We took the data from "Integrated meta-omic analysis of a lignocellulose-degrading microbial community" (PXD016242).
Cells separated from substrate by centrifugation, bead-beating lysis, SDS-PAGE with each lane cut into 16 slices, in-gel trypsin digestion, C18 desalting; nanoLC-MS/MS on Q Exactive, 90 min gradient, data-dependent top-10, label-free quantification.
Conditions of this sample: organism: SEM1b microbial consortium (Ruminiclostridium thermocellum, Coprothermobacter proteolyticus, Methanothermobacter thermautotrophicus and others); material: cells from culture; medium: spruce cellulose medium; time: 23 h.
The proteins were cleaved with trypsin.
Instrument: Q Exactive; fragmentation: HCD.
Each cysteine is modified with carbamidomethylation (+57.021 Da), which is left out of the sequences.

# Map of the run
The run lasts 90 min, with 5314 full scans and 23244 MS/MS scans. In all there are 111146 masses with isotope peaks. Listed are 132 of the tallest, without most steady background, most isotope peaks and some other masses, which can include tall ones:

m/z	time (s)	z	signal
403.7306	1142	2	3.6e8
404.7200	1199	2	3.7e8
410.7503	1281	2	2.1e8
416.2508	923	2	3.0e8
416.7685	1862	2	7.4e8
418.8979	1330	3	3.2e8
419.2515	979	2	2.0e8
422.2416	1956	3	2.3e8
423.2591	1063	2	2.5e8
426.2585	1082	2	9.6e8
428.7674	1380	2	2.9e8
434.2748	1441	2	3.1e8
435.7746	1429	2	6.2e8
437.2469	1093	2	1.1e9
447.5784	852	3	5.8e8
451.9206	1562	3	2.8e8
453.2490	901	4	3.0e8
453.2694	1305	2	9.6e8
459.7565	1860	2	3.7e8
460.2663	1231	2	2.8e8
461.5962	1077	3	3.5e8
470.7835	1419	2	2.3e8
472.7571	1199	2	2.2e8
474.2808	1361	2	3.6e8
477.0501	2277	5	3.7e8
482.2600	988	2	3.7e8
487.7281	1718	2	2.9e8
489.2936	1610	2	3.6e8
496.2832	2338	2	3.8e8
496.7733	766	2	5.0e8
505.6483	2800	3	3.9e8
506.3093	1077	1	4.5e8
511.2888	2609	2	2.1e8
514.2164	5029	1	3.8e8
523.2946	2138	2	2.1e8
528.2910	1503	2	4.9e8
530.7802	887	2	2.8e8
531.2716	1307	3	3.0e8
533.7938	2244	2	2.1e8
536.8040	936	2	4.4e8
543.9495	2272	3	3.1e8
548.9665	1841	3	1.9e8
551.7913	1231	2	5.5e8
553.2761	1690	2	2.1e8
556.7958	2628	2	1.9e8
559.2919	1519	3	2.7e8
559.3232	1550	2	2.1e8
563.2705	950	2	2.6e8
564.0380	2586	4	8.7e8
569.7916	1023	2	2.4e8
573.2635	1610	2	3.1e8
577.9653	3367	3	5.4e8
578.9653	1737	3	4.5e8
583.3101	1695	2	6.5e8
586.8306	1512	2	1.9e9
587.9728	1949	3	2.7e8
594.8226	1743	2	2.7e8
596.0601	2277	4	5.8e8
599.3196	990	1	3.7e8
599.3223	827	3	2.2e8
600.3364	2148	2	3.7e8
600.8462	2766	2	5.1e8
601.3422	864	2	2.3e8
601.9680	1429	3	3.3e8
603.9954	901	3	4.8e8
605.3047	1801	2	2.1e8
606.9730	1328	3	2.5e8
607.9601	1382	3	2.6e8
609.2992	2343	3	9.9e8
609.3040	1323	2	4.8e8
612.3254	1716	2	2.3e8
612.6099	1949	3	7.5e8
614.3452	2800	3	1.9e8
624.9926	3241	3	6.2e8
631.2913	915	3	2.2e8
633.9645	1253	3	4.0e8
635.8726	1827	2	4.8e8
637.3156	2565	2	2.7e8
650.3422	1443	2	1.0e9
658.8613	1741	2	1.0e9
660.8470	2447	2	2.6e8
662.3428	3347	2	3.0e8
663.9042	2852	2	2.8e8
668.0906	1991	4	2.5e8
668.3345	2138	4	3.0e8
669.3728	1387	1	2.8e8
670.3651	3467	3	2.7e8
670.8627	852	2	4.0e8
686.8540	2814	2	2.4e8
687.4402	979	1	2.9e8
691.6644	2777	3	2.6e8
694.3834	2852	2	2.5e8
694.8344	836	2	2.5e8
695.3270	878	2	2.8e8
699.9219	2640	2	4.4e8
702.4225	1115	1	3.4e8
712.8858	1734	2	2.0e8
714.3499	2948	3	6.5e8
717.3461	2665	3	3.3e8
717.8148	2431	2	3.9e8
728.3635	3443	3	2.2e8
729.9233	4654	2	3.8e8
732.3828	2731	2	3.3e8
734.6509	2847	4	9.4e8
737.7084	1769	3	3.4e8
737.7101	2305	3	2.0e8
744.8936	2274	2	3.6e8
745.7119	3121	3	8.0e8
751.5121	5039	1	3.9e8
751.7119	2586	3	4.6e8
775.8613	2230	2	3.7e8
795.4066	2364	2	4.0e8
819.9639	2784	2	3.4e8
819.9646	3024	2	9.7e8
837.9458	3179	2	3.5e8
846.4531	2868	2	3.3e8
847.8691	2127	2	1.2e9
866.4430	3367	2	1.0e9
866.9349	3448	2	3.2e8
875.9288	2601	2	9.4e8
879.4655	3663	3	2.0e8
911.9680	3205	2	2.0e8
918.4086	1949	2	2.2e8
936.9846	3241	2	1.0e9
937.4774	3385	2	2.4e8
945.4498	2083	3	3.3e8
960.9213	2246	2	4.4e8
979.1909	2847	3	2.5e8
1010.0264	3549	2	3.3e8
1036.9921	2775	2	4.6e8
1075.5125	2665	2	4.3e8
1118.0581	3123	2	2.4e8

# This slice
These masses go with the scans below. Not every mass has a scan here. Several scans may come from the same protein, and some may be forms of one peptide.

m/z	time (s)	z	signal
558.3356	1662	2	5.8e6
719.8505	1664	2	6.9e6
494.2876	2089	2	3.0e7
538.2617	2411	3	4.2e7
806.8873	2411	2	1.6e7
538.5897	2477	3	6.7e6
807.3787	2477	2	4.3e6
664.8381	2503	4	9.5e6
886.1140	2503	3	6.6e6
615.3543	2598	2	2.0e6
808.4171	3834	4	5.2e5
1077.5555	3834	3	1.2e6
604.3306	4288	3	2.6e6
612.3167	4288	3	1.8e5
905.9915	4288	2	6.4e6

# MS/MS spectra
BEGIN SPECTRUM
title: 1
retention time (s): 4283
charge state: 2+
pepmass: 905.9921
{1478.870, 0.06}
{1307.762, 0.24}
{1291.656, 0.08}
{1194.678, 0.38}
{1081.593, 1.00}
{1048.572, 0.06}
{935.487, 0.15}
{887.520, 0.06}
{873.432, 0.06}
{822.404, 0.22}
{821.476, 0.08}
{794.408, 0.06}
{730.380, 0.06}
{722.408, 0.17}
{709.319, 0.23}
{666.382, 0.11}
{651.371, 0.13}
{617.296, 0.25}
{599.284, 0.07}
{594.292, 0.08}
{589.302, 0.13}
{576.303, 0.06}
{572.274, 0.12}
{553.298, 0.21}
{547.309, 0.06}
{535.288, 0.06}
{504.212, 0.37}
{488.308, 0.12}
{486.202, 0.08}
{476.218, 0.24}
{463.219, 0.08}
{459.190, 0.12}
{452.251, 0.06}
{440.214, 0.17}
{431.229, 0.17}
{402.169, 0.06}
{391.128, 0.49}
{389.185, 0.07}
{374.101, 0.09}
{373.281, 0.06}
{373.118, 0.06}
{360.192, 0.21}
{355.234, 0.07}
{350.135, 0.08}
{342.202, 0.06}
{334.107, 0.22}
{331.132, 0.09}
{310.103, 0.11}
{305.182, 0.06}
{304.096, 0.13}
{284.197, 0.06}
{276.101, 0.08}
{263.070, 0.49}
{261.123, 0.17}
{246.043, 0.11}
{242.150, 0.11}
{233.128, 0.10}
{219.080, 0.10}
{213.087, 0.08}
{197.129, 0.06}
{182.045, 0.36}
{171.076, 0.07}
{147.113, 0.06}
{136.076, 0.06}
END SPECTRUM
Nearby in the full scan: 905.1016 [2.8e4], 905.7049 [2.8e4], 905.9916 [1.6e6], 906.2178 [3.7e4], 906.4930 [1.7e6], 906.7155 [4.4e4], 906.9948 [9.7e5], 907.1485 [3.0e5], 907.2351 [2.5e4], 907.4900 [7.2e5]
Matches:
- DM(+15.99)AGLLLPYVAYDLIK (confident)
Protein: Conserved carboxylase region (Cthe_0701, A3DDA7, Acetivibrio thermocellus)
What each peak is:
136.076  Imm-Y
147.113  y1
219.080  int(M(+15.99)A)
233.128  int(PY-CO)
242.150  int(AGL)
261.123  int(PY)
263.070  b2
276.101  int(M(+15.99)AG)
284.197  int(GLL)
334.107  b3
342.202  int(DLI)
350.135  int(AYD)
355.234  int(AGLL)
360.192  int(PYV)
373.118  b4-H2O
373.281  y3
389.185  int(M(+15.99)AGL)
391.128  b4
431.229  int(PYVA)
440.214  b5-CH4SO
463.219  int(AYDL)
476.218  a5
486.202  b5-H2O
488.308  y4
504.212  b5
553.298  b6-CH4SO
589.302  a6
594.292  int(PYVAY)
599.284  b6-H2O
617.296  b6
651.371  y5
666.382  b7-CH4SO
709.319  int(PYVAYD)
722.408  y6
730.380  b7
821.476  y7
1081.593  y9
1194.678  y10
1307.762  y11

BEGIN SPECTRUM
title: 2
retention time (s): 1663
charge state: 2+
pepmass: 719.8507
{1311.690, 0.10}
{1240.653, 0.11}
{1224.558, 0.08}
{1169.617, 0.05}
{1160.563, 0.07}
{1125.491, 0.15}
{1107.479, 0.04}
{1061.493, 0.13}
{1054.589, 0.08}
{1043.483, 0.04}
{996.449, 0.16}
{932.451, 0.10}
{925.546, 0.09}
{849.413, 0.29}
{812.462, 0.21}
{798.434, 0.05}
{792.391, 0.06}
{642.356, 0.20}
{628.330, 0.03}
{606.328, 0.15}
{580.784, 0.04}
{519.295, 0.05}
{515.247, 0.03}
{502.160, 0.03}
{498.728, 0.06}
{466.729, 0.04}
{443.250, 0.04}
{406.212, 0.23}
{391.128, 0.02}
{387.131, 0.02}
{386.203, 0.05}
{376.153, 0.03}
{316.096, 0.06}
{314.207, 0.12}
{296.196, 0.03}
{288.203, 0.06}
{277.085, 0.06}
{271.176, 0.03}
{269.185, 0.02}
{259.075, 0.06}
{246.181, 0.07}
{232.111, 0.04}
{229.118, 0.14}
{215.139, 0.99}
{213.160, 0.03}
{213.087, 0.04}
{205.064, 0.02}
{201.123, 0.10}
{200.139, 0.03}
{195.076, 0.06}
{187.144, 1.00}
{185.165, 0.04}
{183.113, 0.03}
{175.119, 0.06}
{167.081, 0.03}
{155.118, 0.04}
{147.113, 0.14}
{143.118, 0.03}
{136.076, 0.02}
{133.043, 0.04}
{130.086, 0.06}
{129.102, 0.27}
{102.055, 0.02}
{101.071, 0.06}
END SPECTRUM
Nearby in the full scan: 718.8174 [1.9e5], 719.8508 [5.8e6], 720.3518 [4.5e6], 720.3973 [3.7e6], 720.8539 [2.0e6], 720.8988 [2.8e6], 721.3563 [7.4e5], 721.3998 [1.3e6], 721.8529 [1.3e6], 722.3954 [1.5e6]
Matches:
- TLVEM(+15.99)GADSICVK (confident)
Protein: Conserved carboxylase region (Cthe_0701, A3DDA7, Acetivibrio thermocellus)
What each peak is:
102.055  Imm-E
129.102  y1-H2O
130.086  y1-NH3
133.043  Imm-C(cam)
147.113  y1
183.113  int(SI-H2O)
185.165  int(LV-CO)
187.144  a2
201.123  int(SI)
205.064  int(M(+15.99)G)
213.160  int(LV)
215.139  b2
229.118  int(VE)
246.181  y2
259.075  int(EM(+15.99)-H2O)
277.085  int(EM(+15.99))
296.196  b3-H2O
314.207  b3
376.153  int(VEM(+15.99))
391.128  int(M(+15.99)GAD)
406.212  y3
443.250  b4
466.729  y9-CH4SO++
498.728  y9++
519.295  y4
606.328  y5
792.391  y7
849.413  y8
932.451  y9-CH4SO
996.449  y9
1061.493  y10-CH4SO
1107.479  y10-H2O
1125.491  y10
1160.563  y11-CH4SO
1224.558  y11

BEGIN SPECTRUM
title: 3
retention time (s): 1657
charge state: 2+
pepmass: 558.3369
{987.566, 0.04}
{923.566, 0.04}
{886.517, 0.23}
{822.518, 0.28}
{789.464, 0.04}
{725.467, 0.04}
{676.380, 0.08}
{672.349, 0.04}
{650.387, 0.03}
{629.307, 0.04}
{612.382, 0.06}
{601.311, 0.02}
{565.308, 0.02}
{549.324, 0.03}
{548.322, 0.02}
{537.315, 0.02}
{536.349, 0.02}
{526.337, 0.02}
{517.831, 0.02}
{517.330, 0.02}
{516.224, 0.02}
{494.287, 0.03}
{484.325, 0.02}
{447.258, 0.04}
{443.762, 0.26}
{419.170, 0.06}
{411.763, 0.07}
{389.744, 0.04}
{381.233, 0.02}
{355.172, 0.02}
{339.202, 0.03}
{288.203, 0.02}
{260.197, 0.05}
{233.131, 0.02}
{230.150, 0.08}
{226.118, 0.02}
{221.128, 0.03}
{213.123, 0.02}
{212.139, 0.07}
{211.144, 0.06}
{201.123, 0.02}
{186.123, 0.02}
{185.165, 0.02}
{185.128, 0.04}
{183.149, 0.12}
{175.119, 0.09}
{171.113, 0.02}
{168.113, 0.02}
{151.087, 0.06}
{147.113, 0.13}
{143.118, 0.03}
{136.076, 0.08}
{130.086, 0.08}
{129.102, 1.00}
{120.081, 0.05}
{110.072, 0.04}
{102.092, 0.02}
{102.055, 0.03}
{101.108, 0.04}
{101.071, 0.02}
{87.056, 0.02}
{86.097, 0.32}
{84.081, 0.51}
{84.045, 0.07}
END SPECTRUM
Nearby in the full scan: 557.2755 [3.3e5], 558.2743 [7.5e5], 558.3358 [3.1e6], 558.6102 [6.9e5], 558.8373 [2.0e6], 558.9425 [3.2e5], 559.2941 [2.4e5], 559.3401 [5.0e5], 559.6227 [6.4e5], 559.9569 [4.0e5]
Matches:
- KTPLQM(+15.99)LLR (confident)
Protein: Conserved carboxylase region (Cthe_0701, A3DDA7, Acetivibrio thermocellus)
What each peak is:
84.045  Imm-Q-NH3
84.081  Imm-K-NH3
86.097  Imm-L/I
101.071  Imm-Q
101.108  a1
175.119  y1
212.139  b2-H2O
213.123  b2-NH3
230.150  b2
288.203  y2
339.202  int(PLQ)
411.763  y7-CH4SO++
443.762  y7++
484.325  y4-CH4SO
494.287  y8++
526.337  parent-CH4SO++
548.322  y4
549.324  parent-H2O++
612.382  y5-CH4SO
676.380  y5
725.467  y6-CH4SO
789.464  y6
822.518  y7-CH4SO
886.517  y7
923.566  y8-CH4SO
987.566  y8

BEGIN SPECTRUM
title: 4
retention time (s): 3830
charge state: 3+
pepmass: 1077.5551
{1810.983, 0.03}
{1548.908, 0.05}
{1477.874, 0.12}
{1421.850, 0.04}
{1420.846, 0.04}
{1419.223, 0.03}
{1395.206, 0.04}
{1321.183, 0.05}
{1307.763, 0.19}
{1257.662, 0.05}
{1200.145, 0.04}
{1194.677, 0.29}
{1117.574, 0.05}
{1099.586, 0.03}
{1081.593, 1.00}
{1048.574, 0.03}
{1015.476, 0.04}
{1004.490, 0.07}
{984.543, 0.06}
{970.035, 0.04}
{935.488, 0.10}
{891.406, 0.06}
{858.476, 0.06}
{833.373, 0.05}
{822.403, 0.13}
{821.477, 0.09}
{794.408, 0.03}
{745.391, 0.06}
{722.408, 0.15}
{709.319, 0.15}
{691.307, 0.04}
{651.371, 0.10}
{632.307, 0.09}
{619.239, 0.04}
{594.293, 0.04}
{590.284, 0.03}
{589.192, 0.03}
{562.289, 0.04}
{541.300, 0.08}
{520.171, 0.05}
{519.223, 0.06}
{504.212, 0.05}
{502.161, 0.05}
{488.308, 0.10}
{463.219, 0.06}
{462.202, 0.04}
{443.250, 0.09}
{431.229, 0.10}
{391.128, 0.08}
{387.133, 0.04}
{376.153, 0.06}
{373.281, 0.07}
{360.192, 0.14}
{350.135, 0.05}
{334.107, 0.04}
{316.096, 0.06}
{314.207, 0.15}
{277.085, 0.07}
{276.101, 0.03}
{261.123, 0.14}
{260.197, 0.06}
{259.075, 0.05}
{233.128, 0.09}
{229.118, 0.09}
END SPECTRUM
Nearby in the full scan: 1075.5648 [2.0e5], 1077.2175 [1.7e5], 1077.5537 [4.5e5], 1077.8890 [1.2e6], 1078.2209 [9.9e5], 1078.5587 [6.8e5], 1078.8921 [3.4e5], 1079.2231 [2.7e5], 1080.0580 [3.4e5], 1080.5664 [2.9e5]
Against scan 1, this peptide measures about 1419.67 Da heavier. The peaks in common include that scan's y3, y4, y5, y6, y7, y9, y10 and y11.
Matches:
- TLVEM(+15.99)GADSICVKDM(+15.99)AGLLLPYVAYDLIK (confident)
Protein: Conserved carboxylase region (Cthe_0701, A3DDA7, Acetivibrio thermocellus)
What each peak is:
229.118  int(VE)
233.128  int(PY-CO)
259.075  int(EM(+15.99)-H2O)
260.197  y2
261.123  int(PY)
276.101  int(M(+15.99)GA)
277.085  int(EM(+15.99))
314.207  b3
316.096  int(EM(+15.99)G-H2O)
334.107  int(EM(+15.99)G)
350.135  int(AYD)
360.192  int(PYV)
373.281  y3
376.153  int(VEM(+15.99))
391.128  int(M(+15.99)GAD)
431.229  int(PYVA)
443.250  b4
462.202  int(KDM(+15.99)A)
463.219  int(AYDL)
488.308  y4
541.300  y9++
562.289  a5
590.284  b5
594.293  int(PYVAY)
651.371  y5
709.319  int(PYVAYD)
722.408  y6
821.477  y7
833.373  b8
970.035  y17++
984.543  y8
1015.476  b10-H2O
1081.593  y9
1099.586  y19++
1194.677  y10
1307.763  y11
1321.183  y24++
1420.846  y12
1421.850  y12 13C
1477.874  y13
1548.908  y14
1810.983  y16

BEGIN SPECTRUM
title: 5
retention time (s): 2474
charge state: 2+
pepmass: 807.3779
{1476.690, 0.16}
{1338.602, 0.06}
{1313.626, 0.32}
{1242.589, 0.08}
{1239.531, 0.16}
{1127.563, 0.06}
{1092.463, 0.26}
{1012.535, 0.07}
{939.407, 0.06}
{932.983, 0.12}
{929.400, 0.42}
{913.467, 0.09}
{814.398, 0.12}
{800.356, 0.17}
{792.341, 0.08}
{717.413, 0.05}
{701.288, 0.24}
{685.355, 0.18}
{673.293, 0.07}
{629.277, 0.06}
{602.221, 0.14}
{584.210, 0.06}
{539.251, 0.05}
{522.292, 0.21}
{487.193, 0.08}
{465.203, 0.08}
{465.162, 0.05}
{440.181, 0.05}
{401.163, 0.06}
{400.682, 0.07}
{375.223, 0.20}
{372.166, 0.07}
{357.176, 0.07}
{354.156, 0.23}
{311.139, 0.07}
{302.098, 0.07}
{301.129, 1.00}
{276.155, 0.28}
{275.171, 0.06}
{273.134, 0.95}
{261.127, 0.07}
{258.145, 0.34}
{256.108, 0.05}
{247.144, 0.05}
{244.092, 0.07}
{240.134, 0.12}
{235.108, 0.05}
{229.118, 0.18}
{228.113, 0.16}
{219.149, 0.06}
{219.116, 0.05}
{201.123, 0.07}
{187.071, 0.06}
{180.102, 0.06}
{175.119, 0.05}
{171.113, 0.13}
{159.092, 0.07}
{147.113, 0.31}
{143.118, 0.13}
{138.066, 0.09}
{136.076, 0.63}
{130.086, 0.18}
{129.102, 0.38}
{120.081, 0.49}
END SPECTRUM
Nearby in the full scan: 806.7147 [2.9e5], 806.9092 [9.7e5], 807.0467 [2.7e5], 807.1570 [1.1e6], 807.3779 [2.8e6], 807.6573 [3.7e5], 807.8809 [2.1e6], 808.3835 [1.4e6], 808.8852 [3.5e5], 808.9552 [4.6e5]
Matches:
- HYADDVVEYFVQ(+0.98)K (confident)
Protein: Conserved carboxylase region (Cthe_0701, A3DDA7, Acetivibrio thermocellus)
What each peak is:
120.081  Imm-F
129.102  y1-H2O
130.086  y1-NH3
136.076  Imm-Y
147.113  y1
187.071  int(AD)
201.123  int(VE-CO)
219.149  int(FV-CO)
229.118  int(VE)
235.108  int(YA)
247.144  int(FV)
258.145  y2-H2O
273.134  a2
276.155  y2
301.129  b2
302.098  int(ADD)
311.139  int(YF)
354.156  b3-H2O
372.166  b3
375.223  y3
400.682  b7++
401.163  int(ADDV)
440.181  int(EYF)
465.162  int(YADD)
465.203  b8++
487.193  b4
522.292  y4
539.251  int(VEYF)
584.210  b5-H2O
602.221  b5
673.293  a6
685.355  y5
701.288  b6
800.356  b7
814.398  y6
913.467  y7
929.400  b8
1012.535  y8
1092.463  b9
1127.563  y9
1239.531  b10
1242.589  y10
1313.626  y11
1338.602  b11
1476.690  y12

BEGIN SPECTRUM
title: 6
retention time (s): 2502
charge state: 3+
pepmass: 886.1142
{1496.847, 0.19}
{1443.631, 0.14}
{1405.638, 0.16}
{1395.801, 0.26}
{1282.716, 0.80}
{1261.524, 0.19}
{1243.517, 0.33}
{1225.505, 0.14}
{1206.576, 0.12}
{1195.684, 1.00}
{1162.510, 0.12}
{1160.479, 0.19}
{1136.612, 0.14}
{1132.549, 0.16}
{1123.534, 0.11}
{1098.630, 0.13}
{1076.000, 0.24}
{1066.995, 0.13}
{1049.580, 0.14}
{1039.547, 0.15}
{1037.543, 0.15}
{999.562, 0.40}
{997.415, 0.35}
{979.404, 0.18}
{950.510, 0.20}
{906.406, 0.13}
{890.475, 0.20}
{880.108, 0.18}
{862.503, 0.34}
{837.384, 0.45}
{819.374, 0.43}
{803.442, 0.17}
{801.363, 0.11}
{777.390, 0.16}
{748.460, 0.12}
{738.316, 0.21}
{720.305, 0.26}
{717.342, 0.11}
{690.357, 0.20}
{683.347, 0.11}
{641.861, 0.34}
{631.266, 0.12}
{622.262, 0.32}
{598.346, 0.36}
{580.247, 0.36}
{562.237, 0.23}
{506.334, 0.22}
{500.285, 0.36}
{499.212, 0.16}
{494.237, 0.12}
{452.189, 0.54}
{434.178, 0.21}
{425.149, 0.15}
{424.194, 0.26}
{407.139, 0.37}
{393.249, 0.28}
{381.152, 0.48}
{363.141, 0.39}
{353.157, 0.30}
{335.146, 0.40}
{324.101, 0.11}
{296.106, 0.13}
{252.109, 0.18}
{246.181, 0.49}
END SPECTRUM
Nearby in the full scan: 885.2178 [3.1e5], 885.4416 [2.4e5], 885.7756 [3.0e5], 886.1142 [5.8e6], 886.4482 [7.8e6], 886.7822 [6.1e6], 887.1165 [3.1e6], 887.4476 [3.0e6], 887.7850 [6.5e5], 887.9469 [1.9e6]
Matches:
- EGGHAQGTVCYTISPVHNLELFVK (confident)
Protein: Conserved carboxylase region (Cthe_0701, A3DDA7, Acetivibrio thermocellus)
What each peak is:
246.181  y2
252.109  int(HN)
296.106  int(CY-CO)
324.101  int(CY)
353.157  a4
363.141  b4-H2O
381.152  b4
393.249  y3
407.139  int(CYT-H2O)
424.194  a5
425.149  int(CYT)
434.178  b5-H2O
452.189  b5
494.237  int(HNLE)
499.212  b10++
500.285  y8++
506.334  y4
562.237  b6-H2O
580.247  b6
598.346  y10++
622.262  b12-H2O++
631.266  b12++
641.861  y11++
690.357  int(PVHNLE)
720.305  b8-H2O
738.316  b8
748.460  y6
819.374  b9-H2O
837.384  b9
862.503  y7
880.108  parent-H2O+++
979.404  b10-H2O
997.415  b10
999.562  y8
1066.995  b20-H2O++
1076.000  b20++
1098.630  y9
1123.534  b21-H2O++
1132.549  b21++
1160.479  b11
1195.684  y10
1243.517  b12-H2O
1261.524  b12
1282.716  y11
1395.801  y12
1443.631  b14-H2O
1496.847  y13

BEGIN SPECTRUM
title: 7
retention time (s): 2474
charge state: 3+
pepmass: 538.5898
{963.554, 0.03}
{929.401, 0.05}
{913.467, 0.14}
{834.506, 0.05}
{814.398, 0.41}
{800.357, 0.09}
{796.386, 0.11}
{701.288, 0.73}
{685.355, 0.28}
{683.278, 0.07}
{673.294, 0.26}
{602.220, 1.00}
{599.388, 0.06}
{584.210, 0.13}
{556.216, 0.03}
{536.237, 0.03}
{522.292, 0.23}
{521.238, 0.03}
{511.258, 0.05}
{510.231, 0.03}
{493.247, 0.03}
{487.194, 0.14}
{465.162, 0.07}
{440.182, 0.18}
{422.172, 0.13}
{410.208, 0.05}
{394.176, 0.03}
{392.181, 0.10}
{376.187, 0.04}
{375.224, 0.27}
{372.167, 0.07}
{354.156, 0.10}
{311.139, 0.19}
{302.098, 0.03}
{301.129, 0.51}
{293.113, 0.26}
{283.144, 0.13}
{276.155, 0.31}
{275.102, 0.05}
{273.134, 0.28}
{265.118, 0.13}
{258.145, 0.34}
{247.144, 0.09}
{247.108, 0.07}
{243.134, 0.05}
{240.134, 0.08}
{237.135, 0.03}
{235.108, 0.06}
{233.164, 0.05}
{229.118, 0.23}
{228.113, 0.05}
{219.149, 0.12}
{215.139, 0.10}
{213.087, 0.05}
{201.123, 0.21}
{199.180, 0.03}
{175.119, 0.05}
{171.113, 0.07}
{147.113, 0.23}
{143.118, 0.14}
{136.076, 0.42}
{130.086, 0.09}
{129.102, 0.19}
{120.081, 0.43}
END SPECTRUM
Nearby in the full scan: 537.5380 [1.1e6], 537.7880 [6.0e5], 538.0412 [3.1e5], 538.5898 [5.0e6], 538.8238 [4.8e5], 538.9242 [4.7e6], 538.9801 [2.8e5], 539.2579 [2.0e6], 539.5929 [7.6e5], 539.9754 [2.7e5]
The same neutral mass as scan 5, in a different charge state and at about the same time. Shared peaks include that scan's b8, y1, y2, y3, y4, y5, y6 and y7.
Matches:
- HYADDVVEYFVQ(+0.98)K (confident)
Protein: Conserved carboxylase region (Cthe_0701, A3DDA7, Acetivibrio thermocellus)
What each peak is:
120.081  Imm-F
129.102  y1-H2O
130.086  y1-NH3
136.076  Imm-Y
147.113  y1
201.123  int(VE-CO)
219.149  int(FV-CO)
229.118  int(VE)
235.108  int(YA)
247.144  int(FV)
258.145  y2-H2O
265.118  int(EY-CO)
273.134  a2
275.102  int(EY-H2O)
276.155  y2
283.144  int(YF-CO)
293.113  int(EY)
301.129  b2
302.098  int(ADD)
311.139  int(YF)
354.156  b3-H2O
372.167  b3
375.224  y3
376.187  int(FVQ(+0.98))
392.181  int(VEY)
410.208  int(YFV)
422.172  int(EYF-H2O)
440.182  int(EYF)
465.162  int(YADD)
487.194  b4
522.292  y4
584.210  b5-H2O
602.220  b5
673.294  a6
683.278  b6-H2O
685.355  y5
701.288  b6
796.386  y6-H2O
800.357  b7
814.398  y6
913.467  y7
929.401  b8

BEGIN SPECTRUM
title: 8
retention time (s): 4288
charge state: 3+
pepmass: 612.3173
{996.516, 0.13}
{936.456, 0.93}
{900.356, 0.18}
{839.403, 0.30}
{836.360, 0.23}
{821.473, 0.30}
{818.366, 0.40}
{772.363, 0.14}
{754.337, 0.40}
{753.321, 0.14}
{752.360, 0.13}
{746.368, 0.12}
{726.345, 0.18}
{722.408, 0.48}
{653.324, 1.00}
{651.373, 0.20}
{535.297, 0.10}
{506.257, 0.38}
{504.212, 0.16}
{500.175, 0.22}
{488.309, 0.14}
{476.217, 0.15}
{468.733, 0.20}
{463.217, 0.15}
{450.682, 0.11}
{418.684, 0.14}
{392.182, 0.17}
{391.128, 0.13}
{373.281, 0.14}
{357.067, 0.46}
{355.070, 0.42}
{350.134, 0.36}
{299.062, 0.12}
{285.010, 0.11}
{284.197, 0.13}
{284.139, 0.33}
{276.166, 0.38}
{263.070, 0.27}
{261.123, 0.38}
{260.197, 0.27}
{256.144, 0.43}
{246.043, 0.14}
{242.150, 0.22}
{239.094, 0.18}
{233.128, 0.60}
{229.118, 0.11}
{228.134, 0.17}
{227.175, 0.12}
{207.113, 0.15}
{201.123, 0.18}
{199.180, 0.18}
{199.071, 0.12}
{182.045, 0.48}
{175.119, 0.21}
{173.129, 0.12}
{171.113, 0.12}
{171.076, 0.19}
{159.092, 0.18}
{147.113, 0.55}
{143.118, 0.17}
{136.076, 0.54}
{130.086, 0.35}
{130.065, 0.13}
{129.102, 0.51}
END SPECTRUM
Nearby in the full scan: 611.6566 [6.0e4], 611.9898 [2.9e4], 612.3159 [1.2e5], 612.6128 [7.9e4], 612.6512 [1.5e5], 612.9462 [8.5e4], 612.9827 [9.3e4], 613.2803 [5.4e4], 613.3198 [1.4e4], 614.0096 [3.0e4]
Matches: unknown

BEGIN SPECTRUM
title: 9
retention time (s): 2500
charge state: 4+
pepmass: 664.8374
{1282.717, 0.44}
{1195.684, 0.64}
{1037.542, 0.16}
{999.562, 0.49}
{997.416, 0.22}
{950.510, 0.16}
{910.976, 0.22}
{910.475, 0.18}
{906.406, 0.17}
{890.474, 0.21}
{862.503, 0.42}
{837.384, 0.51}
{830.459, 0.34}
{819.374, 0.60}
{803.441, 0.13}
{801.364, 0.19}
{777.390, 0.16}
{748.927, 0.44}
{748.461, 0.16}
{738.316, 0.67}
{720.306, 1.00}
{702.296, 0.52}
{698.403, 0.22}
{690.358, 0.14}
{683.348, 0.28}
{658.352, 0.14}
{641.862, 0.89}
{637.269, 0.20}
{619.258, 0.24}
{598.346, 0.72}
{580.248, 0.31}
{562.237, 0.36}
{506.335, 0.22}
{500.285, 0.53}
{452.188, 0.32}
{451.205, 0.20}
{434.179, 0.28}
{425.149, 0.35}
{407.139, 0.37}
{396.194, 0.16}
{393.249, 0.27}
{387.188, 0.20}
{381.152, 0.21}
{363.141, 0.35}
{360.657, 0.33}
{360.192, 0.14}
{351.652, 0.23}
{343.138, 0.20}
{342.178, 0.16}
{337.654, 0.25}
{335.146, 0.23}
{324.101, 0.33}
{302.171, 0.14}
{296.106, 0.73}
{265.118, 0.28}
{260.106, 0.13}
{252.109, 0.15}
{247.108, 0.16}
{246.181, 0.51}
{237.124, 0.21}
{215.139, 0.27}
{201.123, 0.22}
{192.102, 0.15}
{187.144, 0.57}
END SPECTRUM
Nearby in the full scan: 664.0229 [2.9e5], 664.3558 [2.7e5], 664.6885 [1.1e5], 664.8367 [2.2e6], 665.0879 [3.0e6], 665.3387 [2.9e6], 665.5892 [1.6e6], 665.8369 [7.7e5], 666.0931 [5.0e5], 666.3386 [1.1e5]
The same neutral mass as scan 6, at another charge and at about the same time. Shared peaks include scan 6's y6, y7, y8, y8++, y10, y10++, y11 and y11++.
Matches:
- EGGHAQGTVCYTISPVHNLELFVK (confident)
Protein: Conserved carboxylase region (Cthe_0701, A3DDA7, Acetivibrio thermocellus)
What each peak is:
187.144  int(TI-CO)
201.123  int(TV)
215.139  int(TI)
237.124  int(YT-CO)
246.181  y2
247.108  int(YT-H2O)
252.109  int(HN)
260.106  int(VC)
265.118  int(YT)
296.106  int(CY-CO)
302.171  int(TIS)
324.101  int(CY)
360.657  b8-H2O++
363.141  b4-H2O
381.152  b4
393.249  y3
407.139  int(CYT-H2O)
425.149  int(CYT)
434.179  b5-H2O
452.188  b5
500.285  y8++
506.335  y4
562.237  b6-H2O
580.248  b6
598.346  y10++
619.258  b7-H2O
637.269  b7
641.862  y11++
690.358  int(PVHNLE)
698.403  y12++
720.306  b8-H2O
738.316  b8
748.461  y6
748.927  y13++
819.374  b9-H2O
830.459  y14++
837.384  b9
862.503  y7
910.475  y15++
910.976  y15++ 13C
997.416  b10
999.562  y8
1195.684  y10
1282.717  y11

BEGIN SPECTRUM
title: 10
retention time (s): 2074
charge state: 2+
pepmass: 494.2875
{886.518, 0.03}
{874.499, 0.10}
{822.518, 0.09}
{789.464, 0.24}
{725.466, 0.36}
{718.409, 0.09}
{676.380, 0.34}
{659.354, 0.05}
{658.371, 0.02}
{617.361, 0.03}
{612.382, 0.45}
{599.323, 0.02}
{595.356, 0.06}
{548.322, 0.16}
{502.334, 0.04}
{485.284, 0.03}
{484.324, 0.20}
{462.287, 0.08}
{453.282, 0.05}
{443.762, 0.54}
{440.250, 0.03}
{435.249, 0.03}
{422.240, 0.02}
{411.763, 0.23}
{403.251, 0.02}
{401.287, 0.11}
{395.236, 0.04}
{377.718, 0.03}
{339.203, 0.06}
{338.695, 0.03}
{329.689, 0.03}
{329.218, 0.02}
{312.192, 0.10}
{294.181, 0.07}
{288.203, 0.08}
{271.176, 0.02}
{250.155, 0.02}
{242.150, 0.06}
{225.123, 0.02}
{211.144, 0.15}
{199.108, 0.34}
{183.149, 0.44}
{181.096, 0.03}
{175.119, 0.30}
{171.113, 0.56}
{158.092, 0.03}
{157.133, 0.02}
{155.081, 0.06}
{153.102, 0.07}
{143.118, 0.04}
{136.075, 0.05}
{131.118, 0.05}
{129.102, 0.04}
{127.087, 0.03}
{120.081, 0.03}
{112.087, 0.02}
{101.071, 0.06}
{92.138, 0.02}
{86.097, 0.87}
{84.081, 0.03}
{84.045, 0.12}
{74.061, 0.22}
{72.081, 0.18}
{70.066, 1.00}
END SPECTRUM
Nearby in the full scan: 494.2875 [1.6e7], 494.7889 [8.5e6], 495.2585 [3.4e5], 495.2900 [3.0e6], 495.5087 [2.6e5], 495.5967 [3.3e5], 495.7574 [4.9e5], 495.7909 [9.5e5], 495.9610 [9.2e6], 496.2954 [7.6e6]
Relative to scan 3, this peptide measures about 128.10 Da lighter. Shared peaks include scan 3's y1, y2, y4, y5, y6, y7 and y7++.
Matches:
- TPLQM(+15.99)LLR (probable)
- TPIQM(+15.99)LLR (unlikely)
I/L variants: identical fragment masses.
Protein: Conserved carboxylase region (Cthe_0701, A3DDA7, Acetivibrio thermocellus)
What each peak is (best match):
70.066  Imm-P
74.061  a1
84.045  Imm-Q-NH3
86.097  Imm-L/I
101.071  Imm-Q
112.087  Imm-R-NH3
158.092  y1-NH3
171.113  a2
175.119  y1
181.096  b2-H2O
183.149  int(PL-CO)
199.108  b2
211.144  int(PL)
242.150  int(LQ)
271.176  y2-NH3
288.203  y2
294.181  b3-H2O
312.192  b3
338.695  y5++
339.203  int(PLQ)
395.236  y6++
401.287  y3
411.763  y7-CH4SO++
422.240  b4-H2O
435.249  y7-NH3++
440.250  b4
443.762  y7++
462.287  parent-CH4SO++
484.324  y4-CH4SO
485.284  parent-H2O++
548.322  y4
599.323  int(PLQM(+15.99)L)
612.382  y5-CH4SO
659.354  y5-NH3
676.380  y5
725.466  y6-CH4SO
789.464  y6
822.518  y7-CH4SO
886.518  y7

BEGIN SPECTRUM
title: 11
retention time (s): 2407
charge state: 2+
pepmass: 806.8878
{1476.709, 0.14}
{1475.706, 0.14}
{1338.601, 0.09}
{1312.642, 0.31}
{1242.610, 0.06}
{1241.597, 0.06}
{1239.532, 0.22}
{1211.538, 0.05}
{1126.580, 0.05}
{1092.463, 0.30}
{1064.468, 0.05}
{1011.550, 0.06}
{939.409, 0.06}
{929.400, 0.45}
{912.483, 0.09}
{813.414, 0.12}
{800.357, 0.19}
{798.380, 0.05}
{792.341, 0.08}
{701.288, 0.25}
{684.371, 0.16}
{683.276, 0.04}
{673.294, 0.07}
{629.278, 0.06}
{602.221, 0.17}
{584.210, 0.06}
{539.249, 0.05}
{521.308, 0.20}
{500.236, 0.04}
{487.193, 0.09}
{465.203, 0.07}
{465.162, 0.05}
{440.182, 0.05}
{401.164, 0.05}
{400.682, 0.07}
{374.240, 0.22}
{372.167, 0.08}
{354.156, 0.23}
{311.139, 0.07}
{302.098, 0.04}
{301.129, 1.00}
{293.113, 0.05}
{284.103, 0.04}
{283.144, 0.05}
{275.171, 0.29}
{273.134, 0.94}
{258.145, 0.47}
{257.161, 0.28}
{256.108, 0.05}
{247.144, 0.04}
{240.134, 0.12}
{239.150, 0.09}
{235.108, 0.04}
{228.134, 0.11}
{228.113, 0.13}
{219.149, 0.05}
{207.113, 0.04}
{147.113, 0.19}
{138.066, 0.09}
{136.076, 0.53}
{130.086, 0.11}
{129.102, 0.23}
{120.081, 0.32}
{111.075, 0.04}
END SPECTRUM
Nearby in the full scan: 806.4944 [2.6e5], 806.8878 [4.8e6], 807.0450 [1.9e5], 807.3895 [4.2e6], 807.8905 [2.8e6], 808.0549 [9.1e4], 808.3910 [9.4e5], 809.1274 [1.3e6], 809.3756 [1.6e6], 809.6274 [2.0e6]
Against scan 5, the neutral mass is about 0.98 Da lighter. The peaks in common include that scan's b7, b7++, b8, b8++, b9, b10, b11 and y1. Shifted by that mass: scan 5's y2 to 275.171, y3 to 374.240, y4 to 521.308, y5 to 684.371, y6 to 813.414.
Matches:
- HYADDVVEYFVQK (confident)
Protein: Conserved carboxylase region (Cthe_0701, A3DDA7, Acetivibrio thermocellus)
What each peak is:
120.081  Imm-F
129.102  y1-H2O
130.086  y1-NH3
136.076  Imm-Y
147.113  y1
207.113  int(YA-CO)
219.149  int(FV-CO)
228.134  int(VQ)
235.108  int(YA)
247.144  int(FV)
257.161  y2-H2O
258.145  y2-NH3
273.134  a2
275.171  y2
283.144  int(YF-CO)
293.113  int(EY)
301.129  b2
302.098  int(ADD)
311.139  int(YF)
354.156  b3-H2O
372.167  b3
374.240  y3
400.682  b7++
401.164  int(ADDV)
440.182  int(EYF)
465.162  int(YADD)
465.203  b8++
487.193  b4
521.308  y4
539.249  int(VEYF)
584.210  b5-H2O
602.221  b5
673.294  a6
683.276  b6-H2O
684.371  y5
701.288  b6
800.357  b7
813.414  y6
912.483  y7
929.400  b8
1011.550  y8
1064.468  a9
1092.463  b9
1126.580  y9
1211.538  a10
1239.532  b10
1241.597  y10
1242.610  y10 13C
1312.642  y11
1338.601  b11
1475.706  y12
1476.709  y12 13C

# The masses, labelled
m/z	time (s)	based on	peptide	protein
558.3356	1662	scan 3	KTPLQM(+15.99)LLR	Conserved carboxylase region (A3DDA7)
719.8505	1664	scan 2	TLVEM(+15.99)GADSICVK	Conserved carboxylase region (A3DDA7)
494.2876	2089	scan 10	TPLQM(+15.99)LLR	Conserved carboxylase region (A3DDA7)
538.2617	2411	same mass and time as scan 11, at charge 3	HYADDVVEYFVQK	Conserved carboxylase region (A3DDA7)
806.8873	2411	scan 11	HYADDVVEYFVQK	Conserved carboxylase region (A3DDA7)
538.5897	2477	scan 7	HYADDVVEYFVQ(+0.98)K	Conserved carboxylase region (A3DDA7)
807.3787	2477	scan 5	HYADDVVEYFVQ(+0.98)K	Conserved carboxylase region (A3DDA7)
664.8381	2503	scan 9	EGGHAQGTVCYTISPVHNLELFVK	Conserved carboxylase region (A3DDA7)
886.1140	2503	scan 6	EGGHAQGTVCYTISPVHNLELFVK	Conserved carboxylase region (A3DDA7)
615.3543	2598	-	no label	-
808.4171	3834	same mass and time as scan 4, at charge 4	TLVEM(+15.99)GADSICVKDM(+15.99)AGLLLPYVAYDLIK	Conserved carboxylase region (A3DDA7)
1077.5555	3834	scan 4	TLVEM(+15.99)GADSICVKDM(+15.99)AGLLLPYVAYDLIK	Conserved carboxylase region (A3DDA7)
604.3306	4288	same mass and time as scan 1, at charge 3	DM(+15.99)AGLLLPYVAYDLIK	Conserved carboxylase region (A3DDA7)
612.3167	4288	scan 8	no label	-
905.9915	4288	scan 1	DM(+15.99)AGLLLPYVAYDLIK	Conserved carboxylase region (A3DDA7)

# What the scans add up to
- Scans 1, 2, 3, 4, 5, 6, 7, 9, 10 and 11: 7 peptides of Conserved carboxylase region (Cthe_0701, A3DDA7, Acetivibrio thermocellus). These scans cover residues 75-83, 92-104, 135-158 and 162-190 of its 465 residues.